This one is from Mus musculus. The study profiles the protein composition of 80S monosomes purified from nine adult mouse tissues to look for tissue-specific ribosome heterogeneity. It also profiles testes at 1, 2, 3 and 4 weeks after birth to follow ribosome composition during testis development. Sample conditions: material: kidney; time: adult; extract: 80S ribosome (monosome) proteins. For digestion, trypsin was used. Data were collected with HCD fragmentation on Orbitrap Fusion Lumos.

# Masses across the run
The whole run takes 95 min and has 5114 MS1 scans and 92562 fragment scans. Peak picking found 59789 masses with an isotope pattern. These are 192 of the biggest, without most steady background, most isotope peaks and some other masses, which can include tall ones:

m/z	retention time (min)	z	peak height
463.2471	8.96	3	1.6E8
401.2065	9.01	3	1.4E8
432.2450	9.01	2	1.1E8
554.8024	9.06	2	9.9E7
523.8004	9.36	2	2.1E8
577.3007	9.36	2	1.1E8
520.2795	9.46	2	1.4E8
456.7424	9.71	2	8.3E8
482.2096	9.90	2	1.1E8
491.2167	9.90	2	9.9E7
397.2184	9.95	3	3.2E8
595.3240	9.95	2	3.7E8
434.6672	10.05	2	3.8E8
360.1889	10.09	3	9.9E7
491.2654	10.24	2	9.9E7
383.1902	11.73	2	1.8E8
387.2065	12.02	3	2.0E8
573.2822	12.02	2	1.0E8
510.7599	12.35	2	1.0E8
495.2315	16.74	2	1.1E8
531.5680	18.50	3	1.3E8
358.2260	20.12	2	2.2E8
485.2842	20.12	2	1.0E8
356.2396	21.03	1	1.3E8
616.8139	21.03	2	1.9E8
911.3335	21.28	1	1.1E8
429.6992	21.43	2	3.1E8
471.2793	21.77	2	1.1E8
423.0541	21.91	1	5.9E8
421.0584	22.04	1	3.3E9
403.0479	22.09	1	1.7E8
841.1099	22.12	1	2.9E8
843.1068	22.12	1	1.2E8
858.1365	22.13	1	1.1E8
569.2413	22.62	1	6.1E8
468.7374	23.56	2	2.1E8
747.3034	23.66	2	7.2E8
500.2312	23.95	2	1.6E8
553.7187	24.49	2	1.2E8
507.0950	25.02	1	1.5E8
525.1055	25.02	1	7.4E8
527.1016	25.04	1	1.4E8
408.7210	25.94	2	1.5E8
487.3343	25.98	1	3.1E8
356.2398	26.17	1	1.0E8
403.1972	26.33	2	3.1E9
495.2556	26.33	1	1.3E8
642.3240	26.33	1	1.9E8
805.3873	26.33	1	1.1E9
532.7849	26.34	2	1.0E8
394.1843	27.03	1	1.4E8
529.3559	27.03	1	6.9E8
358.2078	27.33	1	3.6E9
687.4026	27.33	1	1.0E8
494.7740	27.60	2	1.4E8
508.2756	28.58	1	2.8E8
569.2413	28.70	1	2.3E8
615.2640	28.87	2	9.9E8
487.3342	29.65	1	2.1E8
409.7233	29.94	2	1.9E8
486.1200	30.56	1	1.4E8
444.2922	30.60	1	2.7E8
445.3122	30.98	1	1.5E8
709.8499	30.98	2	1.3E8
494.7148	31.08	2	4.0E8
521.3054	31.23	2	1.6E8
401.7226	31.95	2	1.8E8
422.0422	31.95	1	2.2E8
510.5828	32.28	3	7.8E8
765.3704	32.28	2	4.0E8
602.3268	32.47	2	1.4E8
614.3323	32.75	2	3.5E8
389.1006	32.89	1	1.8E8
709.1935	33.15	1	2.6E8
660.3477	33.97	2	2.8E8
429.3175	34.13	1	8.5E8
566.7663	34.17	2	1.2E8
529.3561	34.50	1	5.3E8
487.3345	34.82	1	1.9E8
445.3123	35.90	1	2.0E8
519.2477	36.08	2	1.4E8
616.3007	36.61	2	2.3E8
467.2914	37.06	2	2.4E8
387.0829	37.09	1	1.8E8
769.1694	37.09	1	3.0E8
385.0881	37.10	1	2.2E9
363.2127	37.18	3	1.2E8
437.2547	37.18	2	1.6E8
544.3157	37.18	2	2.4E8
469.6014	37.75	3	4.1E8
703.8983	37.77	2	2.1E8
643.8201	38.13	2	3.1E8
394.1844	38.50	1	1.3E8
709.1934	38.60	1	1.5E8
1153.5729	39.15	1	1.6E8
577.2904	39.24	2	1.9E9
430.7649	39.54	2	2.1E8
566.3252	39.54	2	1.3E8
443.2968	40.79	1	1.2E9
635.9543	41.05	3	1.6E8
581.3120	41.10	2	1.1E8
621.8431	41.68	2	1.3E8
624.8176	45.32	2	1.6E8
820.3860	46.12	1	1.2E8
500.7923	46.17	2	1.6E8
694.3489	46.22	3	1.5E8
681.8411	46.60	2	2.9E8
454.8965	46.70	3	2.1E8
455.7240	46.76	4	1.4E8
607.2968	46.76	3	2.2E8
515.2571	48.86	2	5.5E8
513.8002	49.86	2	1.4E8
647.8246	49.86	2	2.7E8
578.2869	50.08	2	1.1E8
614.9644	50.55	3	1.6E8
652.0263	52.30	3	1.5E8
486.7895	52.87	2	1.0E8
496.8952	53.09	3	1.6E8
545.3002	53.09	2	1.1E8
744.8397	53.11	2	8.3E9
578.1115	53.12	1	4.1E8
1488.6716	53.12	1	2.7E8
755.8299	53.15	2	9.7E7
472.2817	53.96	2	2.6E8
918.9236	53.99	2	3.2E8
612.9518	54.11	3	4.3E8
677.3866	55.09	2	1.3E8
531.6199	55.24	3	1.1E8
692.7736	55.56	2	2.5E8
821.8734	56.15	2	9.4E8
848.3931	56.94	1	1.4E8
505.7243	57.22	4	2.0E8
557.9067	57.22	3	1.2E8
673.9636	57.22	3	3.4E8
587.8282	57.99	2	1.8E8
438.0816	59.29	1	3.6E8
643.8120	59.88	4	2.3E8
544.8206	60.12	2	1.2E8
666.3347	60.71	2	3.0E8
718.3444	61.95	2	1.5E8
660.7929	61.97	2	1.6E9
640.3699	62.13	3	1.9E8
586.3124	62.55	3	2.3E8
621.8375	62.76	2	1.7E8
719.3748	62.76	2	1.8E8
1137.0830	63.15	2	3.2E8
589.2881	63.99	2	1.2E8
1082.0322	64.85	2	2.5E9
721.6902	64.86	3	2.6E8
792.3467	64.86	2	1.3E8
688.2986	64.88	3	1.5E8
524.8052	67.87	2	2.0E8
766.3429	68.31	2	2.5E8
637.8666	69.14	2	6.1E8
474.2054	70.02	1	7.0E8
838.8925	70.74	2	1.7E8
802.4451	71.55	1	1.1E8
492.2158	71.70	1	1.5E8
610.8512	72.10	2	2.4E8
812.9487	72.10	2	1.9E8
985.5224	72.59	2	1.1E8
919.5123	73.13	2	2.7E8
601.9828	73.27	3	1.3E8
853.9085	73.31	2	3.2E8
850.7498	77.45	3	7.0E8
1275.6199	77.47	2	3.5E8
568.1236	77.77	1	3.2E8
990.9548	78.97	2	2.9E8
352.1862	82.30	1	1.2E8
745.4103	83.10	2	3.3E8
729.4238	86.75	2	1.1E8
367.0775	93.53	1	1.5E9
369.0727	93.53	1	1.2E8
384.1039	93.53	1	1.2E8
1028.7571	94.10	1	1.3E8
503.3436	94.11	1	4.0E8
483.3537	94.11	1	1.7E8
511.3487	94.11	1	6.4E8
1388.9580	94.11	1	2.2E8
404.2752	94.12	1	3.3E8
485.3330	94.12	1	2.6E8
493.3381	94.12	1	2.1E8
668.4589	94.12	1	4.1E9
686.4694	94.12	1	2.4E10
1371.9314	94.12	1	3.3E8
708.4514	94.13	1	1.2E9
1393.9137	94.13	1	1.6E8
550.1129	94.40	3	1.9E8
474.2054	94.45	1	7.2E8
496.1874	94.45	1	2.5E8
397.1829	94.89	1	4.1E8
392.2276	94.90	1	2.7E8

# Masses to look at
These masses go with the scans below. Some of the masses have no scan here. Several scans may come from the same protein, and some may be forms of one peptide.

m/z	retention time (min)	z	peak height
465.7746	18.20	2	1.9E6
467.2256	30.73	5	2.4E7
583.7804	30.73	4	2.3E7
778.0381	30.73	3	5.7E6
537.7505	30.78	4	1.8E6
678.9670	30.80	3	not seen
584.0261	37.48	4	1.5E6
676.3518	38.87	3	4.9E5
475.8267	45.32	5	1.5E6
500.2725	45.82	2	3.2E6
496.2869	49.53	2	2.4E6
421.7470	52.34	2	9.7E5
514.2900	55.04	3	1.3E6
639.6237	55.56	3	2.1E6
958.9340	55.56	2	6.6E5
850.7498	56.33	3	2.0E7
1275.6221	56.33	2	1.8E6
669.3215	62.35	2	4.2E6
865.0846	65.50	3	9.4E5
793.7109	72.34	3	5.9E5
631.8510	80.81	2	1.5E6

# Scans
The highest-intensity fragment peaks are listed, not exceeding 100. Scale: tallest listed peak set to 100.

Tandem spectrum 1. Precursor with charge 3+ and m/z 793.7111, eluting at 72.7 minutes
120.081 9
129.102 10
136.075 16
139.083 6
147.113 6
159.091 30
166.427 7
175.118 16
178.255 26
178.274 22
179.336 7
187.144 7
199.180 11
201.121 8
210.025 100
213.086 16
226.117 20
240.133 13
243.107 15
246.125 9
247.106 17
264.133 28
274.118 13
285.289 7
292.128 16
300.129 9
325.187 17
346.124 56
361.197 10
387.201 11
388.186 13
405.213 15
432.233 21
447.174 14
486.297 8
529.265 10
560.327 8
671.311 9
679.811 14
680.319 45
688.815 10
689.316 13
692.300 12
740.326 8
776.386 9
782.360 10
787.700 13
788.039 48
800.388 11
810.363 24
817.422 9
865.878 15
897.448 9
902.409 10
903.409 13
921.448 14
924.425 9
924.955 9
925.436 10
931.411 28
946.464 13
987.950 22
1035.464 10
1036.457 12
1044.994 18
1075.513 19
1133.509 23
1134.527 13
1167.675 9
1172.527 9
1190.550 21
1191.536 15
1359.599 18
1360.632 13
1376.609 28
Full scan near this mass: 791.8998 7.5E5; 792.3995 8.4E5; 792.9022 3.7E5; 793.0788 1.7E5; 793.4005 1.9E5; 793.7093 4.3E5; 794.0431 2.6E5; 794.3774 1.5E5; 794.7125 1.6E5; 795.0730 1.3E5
Sequences that fit:
  QYLLNQGWWDEEQEKAWR | 99%
Protein: 2-oxoisovalerate dehydrogenase subunit alpha, mitochondrial (Bckdha, P50136)
Peak assignments: precursor-NH3³⁺ at 788.04; imm W at 159.09; y10 at 1376.61; y14²⁺ at 931.41; a2 at 264.13; y12²⁺ at 810.36; y15²⁺ at 987.95; y3 at 432.23; y9 at 1190.55; y8 at 1075.51; y10-NH3 at 1359.60; b2 at 292.13; y1 at 175.12; imm Y at 136.08; int. NQ at 243.11; b3 at 405.21; y13-NH3²⁺ at 865.88; y10-H2O²⁺ at 679.81; b3-NH3 at 388.19; y10²⁺ M+1 at 689.32; y7 at 946.46; b2-H2O at 274.12; precursor-H2O³⁺ at 787.70; b7-NH3 at 800.39; b3-H2O at 387.20; y2 at 361.20; y10²⁺ at 688.82; int. NQG at 300.13; y9-H2O at 1172.53; b7 at 817.42; y4 at 560.33

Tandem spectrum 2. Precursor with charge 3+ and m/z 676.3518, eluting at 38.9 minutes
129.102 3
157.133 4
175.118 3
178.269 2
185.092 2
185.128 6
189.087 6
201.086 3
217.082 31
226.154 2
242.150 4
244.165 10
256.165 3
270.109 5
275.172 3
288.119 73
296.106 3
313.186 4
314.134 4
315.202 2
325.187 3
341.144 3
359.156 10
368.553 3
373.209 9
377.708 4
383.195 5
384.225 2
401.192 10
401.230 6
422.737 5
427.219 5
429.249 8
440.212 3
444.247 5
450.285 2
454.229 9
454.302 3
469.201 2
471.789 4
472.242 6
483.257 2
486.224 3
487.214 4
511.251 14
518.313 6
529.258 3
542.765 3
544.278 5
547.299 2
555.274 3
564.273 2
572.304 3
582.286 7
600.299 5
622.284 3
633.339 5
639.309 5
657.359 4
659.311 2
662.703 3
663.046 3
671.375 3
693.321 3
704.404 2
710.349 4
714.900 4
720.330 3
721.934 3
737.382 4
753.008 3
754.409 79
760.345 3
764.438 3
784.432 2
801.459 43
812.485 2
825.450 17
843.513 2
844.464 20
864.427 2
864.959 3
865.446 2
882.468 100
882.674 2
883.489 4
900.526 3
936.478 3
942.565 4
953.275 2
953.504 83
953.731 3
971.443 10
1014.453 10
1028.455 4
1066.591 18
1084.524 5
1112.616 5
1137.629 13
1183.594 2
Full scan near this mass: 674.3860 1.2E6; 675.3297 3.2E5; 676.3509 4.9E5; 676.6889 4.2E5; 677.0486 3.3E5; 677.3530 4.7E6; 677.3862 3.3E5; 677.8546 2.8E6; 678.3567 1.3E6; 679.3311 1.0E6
Sequences that fit: no peptide assigned

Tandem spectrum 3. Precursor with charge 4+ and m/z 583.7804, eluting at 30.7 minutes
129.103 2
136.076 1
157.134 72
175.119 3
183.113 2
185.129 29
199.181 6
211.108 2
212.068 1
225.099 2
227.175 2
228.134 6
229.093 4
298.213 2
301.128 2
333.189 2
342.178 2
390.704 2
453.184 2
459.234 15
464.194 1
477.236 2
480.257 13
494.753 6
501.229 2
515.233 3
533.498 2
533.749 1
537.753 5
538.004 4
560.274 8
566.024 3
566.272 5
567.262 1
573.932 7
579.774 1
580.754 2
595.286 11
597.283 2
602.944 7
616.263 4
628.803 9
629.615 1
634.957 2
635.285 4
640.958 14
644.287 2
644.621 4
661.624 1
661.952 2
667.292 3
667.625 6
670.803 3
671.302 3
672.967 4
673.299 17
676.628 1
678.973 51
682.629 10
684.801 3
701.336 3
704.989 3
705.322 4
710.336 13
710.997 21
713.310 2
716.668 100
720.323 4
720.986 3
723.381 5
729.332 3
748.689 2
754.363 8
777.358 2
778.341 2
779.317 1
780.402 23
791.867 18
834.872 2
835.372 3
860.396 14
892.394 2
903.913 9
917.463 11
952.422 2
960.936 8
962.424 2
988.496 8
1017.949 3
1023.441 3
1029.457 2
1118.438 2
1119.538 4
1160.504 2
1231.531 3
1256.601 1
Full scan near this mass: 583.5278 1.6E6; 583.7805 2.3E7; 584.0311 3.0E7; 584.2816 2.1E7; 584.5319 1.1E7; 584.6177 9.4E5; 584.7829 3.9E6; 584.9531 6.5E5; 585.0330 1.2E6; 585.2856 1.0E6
Sequences that fit:
  ALLNNSHYYHMAHGKDFASR | 99%
Protein: Dihydrolipoyl dehydrogenase, mitochondrial (Dld, O08749)
Peak assignments: y18³⁺ at 716.67; a2 at 157.13; y17³⁺ at 678.97; b2 at 185.13; y7 at 780.40; y13²⁺ at 791.87; y8²⁺ at 459.23; y16³⁺ at 640.96; y14²⁺ at 860.40; y4 at 480.26; y12²⁺ at 710.34; y8 at 917.46; y5 at 595.29; y15²⁺ at 903.91; y11²⁺ at 628.80; y10²⁺ at 560.27; y19³⁺ at 754.36; y16²⁺ at 960.94; y9 at 988.50; y15³⁺ at 602.94; y14³⁺ at 573.93; int. LN at 228.13; y9²⁺ at 494.75; int. LL-CO at 199.18; y19⁴⁺ M+1 at 566.27; y6 at 723.38; y18⁴⁺ at 537.75; y18⁴⁺ M+1 at 538.00; y10 at 1119.54; int. NN at 229.09; y1 at 175.12; y17²⁺ at 1017.95; y19⁴⁺ at 566.02; y12-H2O²⁺ at 701.34; y7²⁺ at 390.70; b3 at 298.21; int. HY at 301.13; int. LNN at 342.18; int. LL at 227.18; y3 at 333.19; y16-NH3²⁺ at 952.42; int. SH at 225.10; int. NNSH at 453.18; int. HYY at 464.19; y11 at 1256.60; imm Y at 136.08

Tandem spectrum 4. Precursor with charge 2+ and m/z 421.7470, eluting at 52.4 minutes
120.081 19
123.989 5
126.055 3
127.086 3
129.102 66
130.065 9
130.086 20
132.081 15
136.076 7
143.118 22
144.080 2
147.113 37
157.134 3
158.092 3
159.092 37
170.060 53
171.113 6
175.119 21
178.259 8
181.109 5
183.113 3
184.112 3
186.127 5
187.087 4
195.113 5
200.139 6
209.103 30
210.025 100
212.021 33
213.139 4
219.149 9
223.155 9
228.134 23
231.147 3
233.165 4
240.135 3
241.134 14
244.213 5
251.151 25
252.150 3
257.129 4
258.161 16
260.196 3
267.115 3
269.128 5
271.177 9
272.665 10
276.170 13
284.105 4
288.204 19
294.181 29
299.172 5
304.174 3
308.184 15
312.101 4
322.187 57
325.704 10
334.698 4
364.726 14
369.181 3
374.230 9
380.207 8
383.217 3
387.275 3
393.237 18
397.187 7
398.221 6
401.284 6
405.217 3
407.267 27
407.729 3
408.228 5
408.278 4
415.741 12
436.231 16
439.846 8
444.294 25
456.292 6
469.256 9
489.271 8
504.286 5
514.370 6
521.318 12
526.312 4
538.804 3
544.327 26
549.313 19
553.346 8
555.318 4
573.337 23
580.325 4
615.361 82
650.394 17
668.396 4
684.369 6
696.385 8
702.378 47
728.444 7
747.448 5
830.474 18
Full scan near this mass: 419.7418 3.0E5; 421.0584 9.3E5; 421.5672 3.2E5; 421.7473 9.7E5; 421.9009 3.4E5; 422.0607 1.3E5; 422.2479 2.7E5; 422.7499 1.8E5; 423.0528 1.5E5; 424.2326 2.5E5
Sequences that fit:
  GGIAHLFK | 99%
Protein: Dihydrolipoyl dehydrogenase, mitochondrial (Dld, O08749)
Peak assignments: y5 at 615.36; y1-H2O at 129.10; int. IAH at 322.19; y1 at 147.11; y2 at 294.18; y3 at 407.27; y4 at 544.33; b3 at 228.13; y1-NH3 at 130.09; imm F at 120.08; b6 at 549.31; y7²⁺ at 393.24; b5 at 436.23; y5²⁺ at 308.18; y6²⁺ at 364.73; y2-H2O at 276.17; a6 at 521.32; y4²⁺ at 272.67; a4 at 271.18; int. AHLF at 469.26; b7 at 696.39; y6 at 728.44; int. HLF at 398.22; a3 at 200.14; b4 at 299.17; y4-H2O at 526.31

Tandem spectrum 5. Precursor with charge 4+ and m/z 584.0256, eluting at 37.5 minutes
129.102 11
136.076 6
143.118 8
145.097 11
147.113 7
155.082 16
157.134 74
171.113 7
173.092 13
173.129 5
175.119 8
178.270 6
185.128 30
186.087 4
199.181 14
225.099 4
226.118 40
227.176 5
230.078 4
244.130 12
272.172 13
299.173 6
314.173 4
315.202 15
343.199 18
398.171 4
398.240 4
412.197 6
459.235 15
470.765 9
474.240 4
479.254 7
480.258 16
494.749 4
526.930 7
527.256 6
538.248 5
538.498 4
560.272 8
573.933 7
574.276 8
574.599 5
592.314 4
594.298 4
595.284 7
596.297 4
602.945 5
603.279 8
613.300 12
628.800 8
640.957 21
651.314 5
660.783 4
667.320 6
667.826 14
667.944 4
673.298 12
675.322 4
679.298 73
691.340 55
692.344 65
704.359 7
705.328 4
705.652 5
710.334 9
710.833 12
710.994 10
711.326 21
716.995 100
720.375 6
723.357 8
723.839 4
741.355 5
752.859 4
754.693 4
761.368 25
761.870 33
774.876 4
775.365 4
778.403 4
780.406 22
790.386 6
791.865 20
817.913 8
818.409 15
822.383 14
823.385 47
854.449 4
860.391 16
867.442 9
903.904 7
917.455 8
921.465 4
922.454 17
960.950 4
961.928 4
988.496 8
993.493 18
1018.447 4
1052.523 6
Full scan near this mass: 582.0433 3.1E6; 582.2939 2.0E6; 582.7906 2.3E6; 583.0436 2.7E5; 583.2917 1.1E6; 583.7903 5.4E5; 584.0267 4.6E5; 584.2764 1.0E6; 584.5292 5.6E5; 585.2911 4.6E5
Against scan 3, this peptide measures about 0.98 Da heavier. Shared peaks include that scan's y11²⁺, y12²⁺, y13²⁺, y14²⁺, y14³⁺, y15²⁺, y15³⁺ and y16³⁺. Shifted by that mass, divided by the ion's charge: scan 3's y17²⁺ to 1018.45, y17³⁺ to 679.30, y18³⁺ to 717.00, y19³⁺ to 754.69.
Sequences that fit:
  ALLN(deam)NSHYYHMAHGKDFASR | 55%
  ALLNN(deam)SHYYHMAHGKDFASR | 45%
Localization is not certain.
Protein: Dihydrolipoyl dehydrogenase, mitochondrial (Dld, O08749)
Peak assignments, taking the likeliest candidate: y18³⁺ at 717.00; a2 at 157.13; y17³⁺ at 679.30; b2 at 185.13; y7 at 780.41; y16³⁺ at 640.96; y13²⁺ at 791.87; y4 at 480.26; y14²⁺ at 860.39; y8²⁺ at 459.24; y12²⁺ M+1 at 710.83; b11²⁺ at 673.30; y12²⁺ at 710.33; y8 at 917.46; y1 at 175.12; y15³⁺ M+1 at 603.28; y9 at 988.50; y10²⁺ at 560.27; y11²⁺ at 628.80; y5 at 595.28; y15²⁺ at 903.90; y14³⁺ at 573.93; imm Y at 136.08; y15³⁺ at 602.95; y19³⁺ at 754.69; y17²⁺ at 1018.45; b6-H2O at 596.30; y9²⁺ at 494.75

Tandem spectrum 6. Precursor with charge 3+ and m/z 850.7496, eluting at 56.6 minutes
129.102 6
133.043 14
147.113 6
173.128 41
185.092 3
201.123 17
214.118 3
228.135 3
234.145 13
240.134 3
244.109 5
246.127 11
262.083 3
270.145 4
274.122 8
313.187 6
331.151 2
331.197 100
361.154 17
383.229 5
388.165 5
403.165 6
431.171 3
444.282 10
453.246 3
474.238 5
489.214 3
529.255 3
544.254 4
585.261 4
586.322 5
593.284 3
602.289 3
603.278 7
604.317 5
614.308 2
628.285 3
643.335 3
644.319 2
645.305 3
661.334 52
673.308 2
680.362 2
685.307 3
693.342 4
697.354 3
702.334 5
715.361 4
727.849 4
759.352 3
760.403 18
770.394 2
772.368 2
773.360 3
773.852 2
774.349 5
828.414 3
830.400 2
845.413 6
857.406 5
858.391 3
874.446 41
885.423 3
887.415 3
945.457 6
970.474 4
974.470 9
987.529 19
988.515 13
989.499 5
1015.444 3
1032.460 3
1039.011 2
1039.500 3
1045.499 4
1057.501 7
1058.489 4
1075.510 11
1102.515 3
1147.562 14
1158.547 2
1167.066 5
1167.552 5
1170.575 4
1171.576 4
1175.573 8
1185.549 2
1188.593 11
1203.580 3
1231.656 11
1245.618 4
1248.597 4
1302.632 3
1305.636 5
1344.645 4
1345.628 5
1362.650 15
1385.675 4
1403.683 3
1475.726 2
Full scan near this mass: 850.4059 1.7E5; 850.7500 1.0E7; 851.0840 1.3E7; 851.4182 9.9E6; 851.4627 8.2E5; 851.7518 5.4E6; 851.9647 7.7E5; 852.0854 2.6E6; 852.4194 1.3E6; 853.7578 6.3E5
Sequences that fit:
  TVC(cam)IEKNETLGGTC(cam)LNVGC(cam)IPSK | 99%
Protein: Dihydrolipoyl dehydrogenase, mitochondrial (Dld, O08749)
Peak assignments: y3 at 331.20; y6 at 661.33; a2 at 173.13; y8 at 874.45; y9 at 987.53; y7 at 760.40; b2 at 201.12; b3 at 361.15; y13 at 1362.65; y10 at 1147.56; imm C(cam) at 133.04; y2 at 234.15; b10 at 1188.59; b9 at 1075.51; int. C(cam)I-CO at 246.13; y4 at 444.28; b8 at 974.47; y21²⁺ at 1175.57; int. C(cam)I at 274.12; b5 at 603.28; b9-H2O at 1057.50; b17²⁺ at 945.46; b7 at 845.41; y1 at 147.11; y1-H2O at 129.10; y3-H2O at 313.19; int. C(cam)IE at 403.17; y5 at 604.32; b4 at 474.24; y12 at 1305.64; int. C(cam)LN at 388.17; y13-NH3 at 1345.63; b10-NH3 at 1171.58; b13-H2O at 1385.68; y13-H2O at 1344.65; b9-NH3 at 1058.49; b10-H2O at 1170.58; b13-H2O²⁺ at 693.34; b11 at 1245.62; y11 at 1248.60; b13 at 1403.68; b12 at 1302.63; b9-H2O²⁺ at 529.26; int. NVGC(cam) at 431.17; int. LN at 228.14; int. PS at 185.09; int. TC(cam) at 262.08; b16-NH3²⁺ at 887.42; int. TC(cam)LN at 489.21; b14-H2O²⁺ at 773.36; int. NV at 214.12; y19²⁺ at 1039.01; y14 at 1475.73; b14-NH3²⁺ at 773.85; b11-H2O²⁺ at 614.31

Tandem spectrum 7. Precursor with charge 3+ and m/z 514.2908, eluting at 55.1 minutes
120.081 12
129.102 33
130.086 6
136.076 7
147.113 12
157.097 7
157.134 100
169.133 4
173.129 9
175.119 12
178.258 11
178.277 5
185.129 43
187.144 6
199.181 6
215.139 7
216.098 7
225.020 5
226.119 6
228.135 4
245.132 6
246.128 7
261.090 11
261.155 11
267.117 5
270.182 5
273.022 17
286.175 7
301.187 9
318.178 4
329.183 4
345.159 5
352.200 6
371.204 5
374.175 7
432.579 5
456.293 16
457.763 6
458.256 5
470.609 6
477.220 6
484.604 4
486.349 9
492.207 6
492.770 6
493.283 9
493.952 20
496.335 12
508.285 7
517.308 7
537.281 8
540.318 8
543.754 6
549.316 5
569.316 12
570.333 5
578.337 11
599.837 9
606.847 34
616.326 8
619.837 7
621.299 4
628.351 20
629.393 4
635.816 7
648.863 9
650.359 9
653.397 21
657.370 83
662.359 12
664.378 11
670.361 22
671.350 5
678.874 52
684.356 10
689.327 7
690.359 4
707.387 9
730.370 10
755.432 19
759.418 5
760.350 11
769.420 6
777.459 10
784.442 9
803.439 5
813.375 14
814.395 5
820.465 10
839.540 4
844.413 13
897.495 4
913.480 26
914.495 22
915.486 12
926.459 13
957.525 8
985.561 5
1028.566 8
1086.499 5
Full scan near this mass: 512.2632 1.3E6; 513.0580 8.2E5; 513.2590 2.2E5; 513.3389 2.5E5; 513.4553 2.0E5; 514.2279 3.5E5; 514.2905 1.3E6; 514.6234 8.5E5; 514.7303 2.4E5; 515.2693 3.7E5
Sequences that fit: unknown

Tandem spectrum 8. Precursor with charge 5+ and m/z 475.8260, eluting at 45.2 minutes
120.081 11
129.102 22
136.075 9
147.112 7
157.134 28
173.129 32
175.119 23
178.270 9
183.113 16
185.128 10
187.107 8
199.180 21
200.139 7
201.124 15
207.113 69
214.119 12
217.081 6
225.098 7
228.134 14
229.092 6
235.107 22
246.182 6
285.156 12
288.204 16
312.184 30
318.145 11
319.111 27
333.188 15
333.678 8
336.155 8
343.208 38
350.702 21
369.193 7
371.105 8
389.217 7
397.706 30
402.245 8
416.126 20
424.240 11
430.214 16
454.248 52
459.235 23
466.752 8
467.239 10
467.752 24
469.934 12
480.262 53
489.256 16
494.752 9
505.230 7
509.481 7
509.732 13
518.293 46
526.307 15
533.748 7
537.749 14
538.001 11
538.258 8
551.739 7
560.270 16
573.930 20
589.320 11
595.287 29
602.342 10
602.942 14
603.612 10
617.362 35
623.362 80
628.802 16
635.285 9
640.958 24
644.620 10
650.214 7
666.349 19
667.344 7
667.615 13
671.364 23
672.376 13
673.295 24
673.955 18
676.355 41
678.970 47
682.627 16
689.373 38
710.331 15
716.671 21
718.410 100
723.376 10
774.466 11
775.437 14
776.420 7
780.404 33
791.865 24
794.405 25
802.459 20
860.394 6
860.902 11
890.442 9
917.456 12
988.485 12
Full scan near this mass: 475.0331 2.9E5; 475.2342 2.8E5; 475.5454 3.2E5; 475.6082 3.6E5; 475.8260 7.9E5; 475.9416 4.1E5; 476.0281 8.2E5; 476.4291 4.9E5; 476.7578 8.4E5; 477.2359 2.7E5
Relative to scan 3, this peptide measures about 43.00 Da heavier. The peaks in common include that scan's y12²⁺, y13²⁺, y14²⁺, y14³⁺, y15³⁺, y16³⁺, y17³⁺ and y18³⁺. Moved by the same mass: that scan's b2 to 228.13.
Sequences that fit:
  (carb)-ALLNNSHYYHMAHGKDFASR | 75%
  something unlisted | 25%
Protein: Dihydrolipoyl dehydrogenase, mitochondrial (Dld, O08749), if the peptide is right
Peak assignments: y4 at 480.26; y17³⁺ at 678.97; y7 at 780.40; y5 at 595.29; y16³⁺ at 640.96; y13²⁺ at 791.87; y8²⁺ at 459.24; y1 at 175.12; y18³⁺ at 716.67; y14³⁺ at 573.93; b9²⁺ at 560.27; b10²⁺ at 628.80; y12²⁺ at 710.33; y3 at 333.19; b2 at 228.13; y15³⁺ at 602.94; y9 at 988.49; y8 at 917.46; imm F at 120.08; y14²⁺ M+1 at 860.90; y6 at 723.38; imm Y at 136.08; y9²⁺ at 494.75; a2 at 200.14; y14²⁺ at 860.39

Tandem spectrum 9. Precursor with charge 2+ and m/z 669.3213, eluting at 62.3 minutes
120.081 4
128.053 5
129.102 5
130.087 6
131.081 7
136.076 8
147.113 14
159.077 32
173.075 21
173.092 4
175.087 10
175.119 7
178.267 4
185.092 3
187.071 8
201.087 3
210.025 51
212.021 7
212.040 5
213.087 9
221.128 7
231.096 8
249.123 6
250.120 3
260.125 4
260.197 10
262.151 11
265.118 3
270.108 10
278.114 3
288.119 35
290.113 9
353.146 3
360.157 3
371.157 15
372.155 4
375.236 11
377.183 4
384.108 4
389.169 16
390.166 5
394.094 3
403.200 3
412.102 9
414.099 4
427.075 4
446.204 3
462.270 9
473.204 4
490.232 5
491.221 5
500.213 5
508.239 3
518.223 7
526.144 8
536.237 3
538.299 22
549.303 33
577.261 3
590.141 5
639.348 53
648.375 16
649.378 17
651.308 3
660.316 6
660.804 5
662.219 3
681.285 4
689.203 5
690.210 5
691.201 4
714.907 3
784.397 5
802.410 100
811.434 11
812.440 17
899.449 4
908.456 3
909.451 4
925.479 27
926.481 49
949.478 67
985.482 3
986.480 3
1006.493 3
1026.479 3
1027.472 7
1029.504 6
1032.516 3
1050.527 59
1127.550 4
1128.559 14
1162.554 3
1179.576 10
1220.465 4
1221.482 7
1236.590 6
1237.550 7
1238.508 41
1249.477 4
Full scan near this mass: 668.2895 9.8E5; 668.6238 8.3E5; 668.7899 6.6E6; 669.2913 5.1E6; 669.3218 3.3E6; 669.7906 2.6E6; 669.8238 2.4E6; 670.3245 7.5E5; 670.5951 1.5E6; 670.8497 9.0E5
Sequences that fit:
  TGETFYTYLSR | 99%
Protein: N-acetyltransferase family 8 member 3 (Nat8f3, Q9JIY8) (or a close relative)
Peak assignments: y6 at 802.41; y7 at 949.48; y8 at 1050.53; y5 at 639.35; b3 at 288.12; b2 at 159.08; y4 at 538.30; b4 at 389.17; b4-H2O at 371.16; y2 at 262.15; y3 at 375.24; y9 at 1179.58; b3-H2O at 270.11; int. ET-H2O at 213.09; int. GE at 187.07; imm Y at 136.08; int. ET at 231.10; int. TF-CO at 221.13; b5-H2O at 518.22; a2 at 131.08; y1 at 175.12; y10 at 1236.59; precursor-H2O²⁺ at 660.32; int. TF at 249.12; precursor-NH3²⁺ at 660.80; y6-H2O at 784.40; imm F at 120.08; b6-H2O at 681.29; a3 at 260.13; b5 at 536.24; y8-H2O at 1032.52; a5 at 508.24; int. YT at 265.12

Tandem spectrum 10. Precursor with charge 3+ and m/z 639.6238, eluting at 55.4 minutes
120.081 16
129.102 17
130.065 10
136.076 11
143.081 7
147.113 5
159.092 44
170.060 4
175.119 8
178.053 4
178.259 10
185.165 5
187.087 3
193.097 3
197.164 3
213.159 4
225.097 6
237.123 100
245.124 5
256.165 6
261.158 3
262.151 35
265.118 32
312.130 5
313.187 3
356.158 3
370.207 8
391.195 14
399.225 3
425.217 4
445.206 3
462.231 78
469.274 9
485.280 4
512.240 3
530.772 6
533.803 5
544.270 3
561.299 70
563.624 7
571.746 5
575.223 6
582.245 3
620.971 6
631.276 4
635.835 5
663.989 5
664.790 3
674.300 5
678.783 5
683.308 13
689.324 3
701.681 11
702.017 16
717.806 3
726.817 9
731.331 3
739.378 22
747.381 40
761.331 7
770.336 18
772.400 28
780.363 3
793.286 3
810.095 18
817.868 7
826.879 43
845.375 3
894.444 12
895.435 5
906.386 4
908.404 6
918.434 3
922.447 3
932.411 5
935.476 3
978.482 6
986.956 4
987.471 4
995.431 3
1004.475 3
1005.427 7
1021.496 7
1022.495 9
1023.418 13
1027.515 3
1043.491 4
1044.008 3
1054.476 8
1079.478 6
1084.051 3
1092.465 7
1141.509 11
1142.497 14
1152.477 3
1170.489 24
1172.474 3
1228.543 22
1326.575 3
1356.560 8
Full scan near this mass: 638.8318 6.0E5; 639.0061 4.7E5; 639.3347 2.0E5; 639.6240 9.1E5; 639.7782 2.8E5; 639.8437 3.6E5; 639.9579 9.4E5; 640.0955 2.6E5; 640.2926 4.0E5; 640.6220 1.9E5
Sequences that fit:
  TYLSSHSSC(cam)FWVAESR | 99%
Protein: N-acetyltransferase family 8 member 3 (Nat8f3, Q9JIY8)
Peak assignments: a2 at 237.12; y4 at 462.23; y5 at 561.30; imm W at 159.09; y14²⁺ at 826.88; y6 at 747.38; y2 at 262.15; b2 at 265.12; b10 at 1170.49; y10 at 1228.54; y13²⁺ at 770.34; imm F at 120.08; a10 at 1142.50; y3 at 391.20; y11²⁺ at 683.31; b9 at 1023.42; y7 at 894.44; y9 at 1141.51; imm Y at 136.08; y12²⁺ at 726.82; y1 at 175.12; y8 at 1054.48; b11 at 1356.56; y14-H2O²⁺ at 817.87; y13-H2O²⁺ at 761.33; y15²⁺ at 908.40; int. SH at 225.10; int. SSH at 312.13; y2-NH3 at 245.12; y11-H2O²⁺ at 674.30; b11²⁺ at 678.78; int. LSSH at 425.22; y4-NH3 at 445.21; a9 at 995.43; b8-H2O at 845.38; y5-NH3 at 544.27; b6 at 689.32; y12-H2O²⁺ at 717.81; b10-H2O at 1152.48

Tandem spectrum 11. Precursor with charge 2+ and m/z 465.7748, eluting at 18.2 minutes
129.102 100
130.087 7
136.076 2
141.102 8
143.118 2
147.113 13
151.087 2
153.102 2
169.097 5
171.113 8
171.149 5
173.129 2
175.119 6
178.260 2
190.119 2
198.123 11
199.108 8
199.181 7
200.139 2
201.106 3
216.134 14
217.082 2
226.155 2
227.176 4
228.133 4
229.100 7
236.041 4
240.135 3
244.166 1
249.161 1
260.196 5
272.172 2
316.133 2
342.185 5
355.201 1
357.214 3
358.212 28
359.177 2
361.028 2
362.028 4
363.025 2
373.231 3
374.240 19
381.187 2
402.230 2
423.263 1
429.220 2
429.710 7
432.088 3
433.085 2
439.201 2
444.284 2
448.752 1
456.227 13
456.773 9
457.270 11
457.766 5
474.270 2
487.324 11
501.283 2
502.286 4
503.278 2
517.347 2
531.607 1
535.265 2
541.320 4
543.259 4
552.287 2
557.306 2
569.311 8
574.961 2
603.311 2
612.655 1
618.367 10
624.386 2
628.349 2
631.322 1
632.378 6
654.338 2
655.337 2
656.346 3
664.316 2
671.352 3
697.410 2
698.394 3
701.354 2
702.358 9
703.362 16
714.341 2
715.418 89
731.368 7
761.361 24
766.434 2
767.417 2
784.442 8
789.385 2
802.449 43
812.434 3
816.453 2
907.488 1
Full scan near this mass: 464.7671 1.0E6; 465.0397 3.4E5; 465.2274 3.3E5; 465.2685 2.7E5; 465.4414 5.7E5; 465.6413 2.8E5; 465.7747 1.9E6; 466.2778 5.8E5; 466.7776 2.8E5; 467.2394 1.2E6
Sequences that fit:
  KSPMINLK | 99%
Protein: N-acetyltransferase family 8 member 3 (Nat8f3, Q9JIY8) (or a close relative)
Peak assignments: y1-H2O at 129.10; y6 at 715.42; y7 at 802.45; y6²⁺ at 358.21; y3 at 374.24; b2 at 216.13; y1 at 147.11; int. PMIN at 456.23; y4 at 487.32; b2-H2O at 198.12; y5 at 618.37; precursor-H2O²⁺ at 456.77; b7 at 784.44; b2-NH3 at 199.11; int. PMINL at 569.31; int. PM at 229.10; y1-NH3 at 130.09; int. PMI at 342.19; y2 at 260.20; int. IN at 228.13; int. PM-CO at 201.11; y3-NH3 at 357.21; b6 at 671.35; y6-NH3 at 698.39; int. MIN at 359.18; b7-NH3 at 767.42; b5 at 557.31; int. IN-CO at 200.14; int. SPM at 316.13; b7-H2O at 766.43; y4²⁺ at 244.17

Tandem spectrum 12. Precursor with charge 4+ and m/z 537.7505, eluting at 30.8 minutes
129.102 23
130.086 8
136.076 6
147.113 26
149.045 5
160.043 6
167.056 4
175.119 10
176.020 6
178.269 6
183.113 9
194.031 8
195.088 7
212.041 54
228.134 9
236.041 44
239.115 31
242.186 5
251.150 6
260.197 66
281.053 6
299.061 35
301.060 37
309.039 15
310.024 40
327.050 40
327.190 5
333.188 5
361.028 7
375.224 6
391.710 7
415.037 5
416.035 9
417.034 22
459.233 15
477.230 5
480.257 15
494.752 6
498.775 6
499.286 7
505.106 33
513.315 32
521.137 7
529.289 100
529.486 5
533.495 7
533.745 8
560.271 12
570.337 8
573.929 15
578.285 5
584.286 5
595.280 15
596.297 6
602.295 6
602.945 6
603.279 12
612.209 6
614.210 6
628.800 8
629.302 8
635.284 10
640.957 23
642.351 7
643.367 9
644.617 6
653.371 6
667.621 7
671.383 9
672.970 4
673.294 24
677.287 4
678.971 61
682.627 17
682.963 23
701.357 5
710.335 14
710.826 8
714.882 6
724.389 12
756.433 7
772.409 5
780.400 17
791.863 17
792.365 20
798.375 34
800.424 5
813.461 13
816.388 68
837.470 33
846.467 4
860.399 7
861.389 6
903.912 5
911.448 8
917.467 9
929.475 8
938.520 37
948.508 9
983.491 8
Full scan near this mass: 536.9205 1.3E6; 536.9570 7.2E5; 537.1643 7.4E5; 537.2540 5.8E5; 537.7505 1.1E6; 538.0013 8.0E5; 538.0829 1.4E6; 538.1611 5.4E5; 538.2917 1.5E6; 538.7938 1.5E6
Compared with scan 3, this peptide measures about 184.12 Da lighter. Shared peaks include that scan's y12²⁺, y13²⁺, y14²⁺, y14³⁺, y15²⁺, y15³⁺, y16³⁺ and y17³⁺.
Sequences that fit:
  LNNSHYYHMAHGKDFASR | 99%
Protein: Dihydrolipoyl dehydrogenase, mitochondrial (Dld, O08749)
Peak assignments: y17³⁺ at 678.97; y16³⁺ at 640.96; y13²⁺ M+1 at 792.37; y7 at 780.40; y13²⁺ at 791.86; y4 at 480.26; y14³⁺ at 573.93; y8²⁺ at 459.23; y5 at 595.28; y12²⁺ at 710.34; y15³⁺ M+1 at 603.28; y10²⁺ at 560.27; y1 at 175.12; b2 at 228.13; y8 at 917.47; y11²⁺ M+1 at 629.30; precursor-NH3⁴⁺ M+1 at 533.75; y11²⁺ at 628.80; y14²⁺ at 860.40; precursor-NH3⁴⁺ at 533.50; imm Y at 136.08; y9²⁺ at 494.75; y15³⁺ at 602.95; y3 at 333.19; y15²⁺ at 903.91

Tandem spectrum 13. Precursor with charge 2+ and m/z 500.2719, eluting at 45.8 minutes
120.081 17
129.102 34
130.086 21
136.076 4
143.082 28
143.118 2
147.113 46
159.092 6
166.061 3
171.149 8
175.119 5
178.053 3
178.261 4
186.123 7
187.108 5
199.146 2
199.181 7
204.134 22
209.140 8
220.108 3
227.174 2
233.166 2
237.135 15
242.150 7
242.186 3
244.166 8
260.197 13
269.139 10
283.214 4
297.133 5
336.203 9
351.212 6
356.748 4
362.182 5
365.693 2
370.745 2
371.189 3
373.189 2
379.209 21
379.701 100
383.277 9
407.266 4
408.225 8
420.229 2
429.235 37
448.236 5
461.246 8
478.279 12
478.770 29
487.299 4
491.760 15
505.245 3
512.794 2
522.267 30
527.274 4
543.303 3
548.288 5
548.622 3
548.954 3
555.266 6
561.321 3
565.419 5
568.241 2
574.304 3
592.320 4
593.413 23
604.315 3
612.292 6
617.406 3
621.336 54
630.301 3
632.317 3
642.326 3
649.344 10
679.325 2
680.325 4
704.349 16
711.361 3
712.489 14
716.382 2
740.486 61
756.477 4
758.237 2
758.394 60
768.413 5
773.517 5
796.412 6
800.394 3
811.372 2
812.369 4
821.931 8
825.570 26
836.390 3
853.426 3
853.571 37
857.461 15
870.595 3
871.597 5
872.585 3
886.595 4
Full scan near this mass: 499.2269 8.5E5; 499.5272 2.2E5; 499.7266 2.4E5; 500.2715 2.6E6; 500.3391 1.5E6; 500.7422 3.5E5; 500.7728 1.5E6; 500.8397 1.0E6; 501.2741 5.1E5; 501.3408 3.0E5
Sequences that fit:
  (carb)-VVHVNGFGK | 85%
  something unlisted | 15%
Protein: Dihydrolipoyl dehydrogenase, mitochondrial (Dld, O08749)
Peak assignments: y7²⁺ at 379.70; y7 at 758.39; y6 at 621.34; y1 at 147.11; y8²⁺ at 429.24; y1-H2O at 129.10; y5 at 522.27; b1 at 143.08; y2 at 204.13; y1-NH3 at 130.09; b3 at 379.21; imm F at 120.08; int. VH at 237.14; precursor-NH3²⁺ at 491.76; y8 at 857.46; b4 at 478.28; b6 at 649.34; int. VHV at 336.20; y4 at 408.23; int. VH-CO at 209.14; y2-H2O at 186.12; b2 at 242.15; a3 at 351.21; b7 at 796.41; y2-NH3 at 187.11; a7 at 768.41; b5 at 592.32; y5-NH3 at 505.25; y6-NH3 at 604.32; b6-NH3 at 632.32; y7-NH3²⁺ at 371.19; b5-H2O at 574.30; b8 at 853.43

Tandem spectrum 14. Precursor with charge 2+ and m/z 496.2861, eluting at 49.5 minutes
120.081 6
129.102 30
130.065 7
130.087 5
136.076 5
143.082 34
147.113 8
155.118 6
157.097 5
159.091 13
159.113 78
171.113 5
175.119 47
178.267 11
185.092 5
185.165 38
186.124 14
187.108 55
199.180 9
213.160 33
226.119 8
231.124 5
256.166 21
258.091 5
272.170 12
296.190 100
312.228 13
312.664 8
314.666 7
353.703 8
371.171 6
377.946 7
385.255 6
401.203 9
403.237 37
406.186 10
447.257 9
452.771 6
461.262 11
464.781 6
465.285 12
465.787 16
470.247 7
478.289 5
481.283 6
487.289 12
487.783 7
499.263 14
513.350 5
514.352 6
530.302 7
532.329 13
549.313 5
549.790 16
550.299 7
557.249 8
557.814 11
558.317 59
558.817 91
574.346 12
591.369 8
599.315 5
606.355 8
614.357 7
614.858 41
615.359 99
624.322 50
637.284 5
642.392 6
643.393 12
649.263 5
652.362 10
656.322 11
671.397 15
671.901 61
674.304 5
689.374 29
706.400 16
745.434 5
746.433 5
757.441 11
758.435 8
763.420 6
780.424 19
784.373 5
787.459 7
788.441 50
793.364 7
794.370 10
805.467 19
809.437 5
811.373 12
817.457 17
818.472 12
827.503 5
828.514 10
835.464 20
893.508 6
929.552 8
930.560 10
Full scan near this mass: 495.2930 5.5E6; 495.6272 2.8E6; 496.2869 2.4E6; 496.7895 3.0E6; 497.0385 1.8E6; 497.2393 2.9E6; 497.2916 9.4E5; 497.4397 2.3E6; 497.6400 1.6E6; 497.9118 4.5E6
Sequences that fit:
  SVVDLFRR | 99%
Protein: N-acetyltransferase family 8 member 3 (Nat8f3, Q9JIY8) (or a close relative)
Peak assignments: y4²⁺ at 296.19; a2 at 159.11; b2 at 187.11; y6-NH3 at 788.44; y1 at 175.12; y6²⁺ at 403.24; y5-NH3 at 689.37; y6 at 805.47; b7 at 817.46; y5 at 706.40; y4-NH3 at 574.35; y3-NH3 at 461.26; b4 at 401.20; y4 at 591.37; y5²⁺ at 353.70; y6-H2O at 787.46; y7²⁺ at 452.77; imm F at 120.08; y3 at 478.29

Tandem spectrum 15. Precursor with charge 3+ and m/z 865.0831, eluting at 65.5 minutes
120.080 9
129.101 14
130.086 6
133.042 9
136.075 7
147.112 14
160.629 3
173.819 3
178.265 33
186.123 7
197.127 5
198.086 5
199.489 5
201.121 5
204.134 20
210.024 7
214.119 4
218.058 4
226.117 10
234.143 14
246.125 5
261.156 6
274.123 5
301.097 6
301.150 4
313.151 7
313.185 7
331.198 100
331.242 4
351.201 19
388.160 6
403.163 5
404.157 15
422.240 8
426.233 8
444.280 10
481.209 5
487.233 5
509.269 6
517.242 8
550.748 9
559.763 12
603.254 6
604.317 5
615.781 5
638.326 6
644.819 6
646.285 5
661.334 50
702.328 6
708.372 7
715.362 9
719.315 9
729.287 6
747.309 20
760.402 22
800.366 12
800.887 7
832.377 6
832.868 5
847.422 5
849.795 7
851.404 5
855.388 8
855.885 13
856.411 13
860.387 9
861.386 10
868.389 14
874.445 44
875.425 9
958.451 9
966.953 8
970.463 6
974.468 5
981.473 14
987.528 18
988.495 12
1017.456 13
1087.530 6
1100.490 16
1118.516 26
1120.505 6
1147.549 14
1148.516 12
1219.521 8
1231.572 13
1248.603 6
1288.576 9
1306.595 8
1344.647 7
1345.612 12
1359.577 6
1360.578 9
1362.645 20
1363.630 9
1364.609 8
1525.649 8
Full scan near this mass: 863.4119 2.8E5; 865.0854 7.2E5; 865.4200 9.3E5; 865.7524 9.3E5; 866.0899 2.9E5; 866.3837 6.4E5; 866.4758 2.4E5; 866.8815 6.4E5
Against scan 6, this peptide measures about 43.00 Da heavier. Shared peaks include that scan's y5, y6, y7, y8, y9, y10, y11 and y13. Moved by the same mass: that scan's b3 to 404.16, b4 to 517.24, b5 to 646.29, b8 to 1017.46, b9 to 1118.52.
Sequences that fit:
  (carb)-TVC(cam)IEKNETLGGTC(cam)LNVGC(cam)IPSK | 90%
Protein: Dihydrolipoyl dehydrogenase, mitochondrial (Dld, O08749)
Peak assignments: y3 at 331.20; y6 at 661.33; y8 at 874.45; b9 at 1118.52; y7 at 760.40; y13 at 1362.65; y9 at 987.53; b9-H2O at 1100.49; b3 at 404.16; y1-H2O at 129.10; y10 at 1147.55; y2 at 234.14; y1 at 147.11; b8 at 1017.46; y11-NH3 at 1231.57; b9²⁺ at 559.76; y13-NH3 at 1345.61; b2-H2O at 226.12; y4 at 444.28; b9-H2O²⁺ at 550.75; imm C(cam) at 133.04; b17-NH3²⁺ at 958.45; b4 at 517.24; b17²⁺ at 966.95; int. NV-CO at 186.12; y3-H2O at 313.19; y13-H2O at 1344.65; y11 at 1248.60; b11²⁺ at 644.82; y1-NH3 at 130.09; b15-H2O²⁺ at 851.40; int. C(cam)I-CO at 246.13; y18²⁺ at 974.47; b5 at 646.29; int. C(cam)I at 274.12; y5 at 604.32; int. C(cam)LNV at 487.23; int. C(cam)IE at 403.16; int. NV at 214.12; int. GC(cam) at 218.06

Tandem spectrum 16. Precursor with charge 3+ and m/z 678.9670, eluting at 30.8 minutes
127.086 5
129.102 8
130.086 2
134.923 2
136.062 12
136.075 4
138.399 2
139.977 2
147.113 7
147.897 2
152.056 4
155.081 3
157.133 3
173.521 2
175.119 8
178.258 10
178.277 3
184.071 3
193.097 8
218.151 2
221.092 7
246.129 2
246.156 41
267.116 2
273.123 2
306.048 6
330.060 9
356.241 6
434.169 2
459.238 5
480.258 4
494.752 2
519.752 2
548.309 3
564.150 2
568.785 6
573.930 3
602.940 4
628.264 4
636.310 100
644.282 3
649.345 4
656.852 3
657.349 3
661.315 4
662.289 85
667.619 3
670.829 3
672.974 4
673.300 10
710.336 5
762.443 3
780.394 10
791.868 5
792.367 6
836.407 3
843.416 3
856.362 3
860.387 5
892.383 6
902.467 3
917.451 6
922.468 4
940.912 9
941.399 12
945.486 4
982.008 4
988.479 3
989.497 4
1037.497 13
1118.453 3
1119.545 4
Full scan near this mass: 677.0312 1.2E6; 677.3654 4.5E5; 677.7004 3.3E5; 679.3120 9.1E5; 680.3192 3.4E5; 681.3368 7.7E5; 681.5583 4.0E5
Compared with scan 12, this peptide measures about 113.09 Da lighter. Recurring here: scan 12's y7, y8, y8²⁺, y9²⁺, y12²⁺, y13²⁺, y14²⁺ and y14³⁺.
Sequences that fit:
  NNSHYYHMAHGKDFASR | 90%
Protein: Dihydrolipoyl dehydrogenase, mitochondrial (Dld, O08749)
Peak assignments: y7 at 780.39; precursor-NH3³⁺ at 673.30; y1 at 175.12; y8 at 917.45; y13²⁺ M+1 at 792.37; y13²⁺ at 791.87; y12²⁺ at 710.34; y14²⁺ at 860.39; y8²⁺ at 459.24; imm Y at 136.08; b10²⁺ at 628.26; precursor-H2O³⁺ at 672.97; y4 at 480.26; y10 at 1119.55; y9 at 988.48; b9 at 1118.45; y14³⁺ at 573.93; y9²⁺ at 494.75

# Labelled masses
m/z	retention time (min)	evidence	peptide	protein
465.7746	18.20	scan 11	KSPMINLK	Nat8f3 (or a close relative)
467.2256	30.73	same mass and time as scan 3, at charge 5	ALLNNSHYYHMAHGKDFASR	Dld
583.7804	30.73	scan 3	ALLNNSHYYHMAHGKDFASR	Dld
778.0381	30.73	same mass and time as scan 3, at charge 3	ALLNNSHYYHMAHGKDFASR	Dld
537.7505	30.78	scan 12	LNNSHYYHMAHGKDFASR	Dld
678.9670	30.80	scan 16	NNSHYYHMAHGKDFASR	Dld
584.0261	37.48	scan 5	ALLN(deam)NSHYYHMAHGKDFASR (site uncertain)	Dld
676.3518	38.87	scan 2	unknown	-
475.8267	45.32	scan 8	(carb)-ALLNNSHYYHMAHGKDFASR (uncertain)	Dld, if the peptide is right
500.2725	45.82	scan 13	(carb)-VVHVNGFGK	Dld
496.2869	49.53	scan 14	SVVDLFRR	Nat8f3 (or a close relative)
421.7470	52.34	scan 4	GGIAHLFK	Dld
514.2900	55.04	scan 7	unknown	-
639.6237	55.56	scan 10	TYLSSHSSC(cam)FWVAESR	Nat8f3
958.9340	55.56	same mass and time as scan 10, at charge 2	TYLSSHSSC(cam)FWVAESR	Nat8f3
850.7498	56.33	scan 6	TVC(cam)IEKNETLGGTC(cam)LNVGC(cam)IPSK	Dld
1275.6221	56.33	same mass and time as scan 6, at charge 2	TVC(cam)IEKNETLGGTC(cam)LNVGC(cam)IPSK	Dld
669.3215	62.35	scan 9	TGETFYTYLSR	Nat8f3 (or a close relative)
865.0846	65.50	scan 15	(carb)-TVC(cam)IEKNETLGGTC(cam)LNVGC(cam)IPSK	Dld
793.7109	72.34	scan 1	QYLLNQGWWDEEQEKAWR	Bckdha
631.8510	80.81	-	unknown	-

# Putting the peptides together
- Scans 3, 4, 5, 6, 12, 13, 15 and 16: 6 peptides of Dihydrolipoyl dehydrogenase, mitochondrial (Dld, O08749). These scans cover residues 67-109, 136-143 and 147-155 of its 509 residues. Scan 8 may belong here too.
- Scans 9, 10, 11 and 14: 4 peptides of N-acetyltransferase family 8 member 3 (Nat8f3, Q9JIY8). These scans cover residues 16-23, 100-115, 196-206 and 209-216 of its 226 residues. 3 of the peptides could also come from a close relative.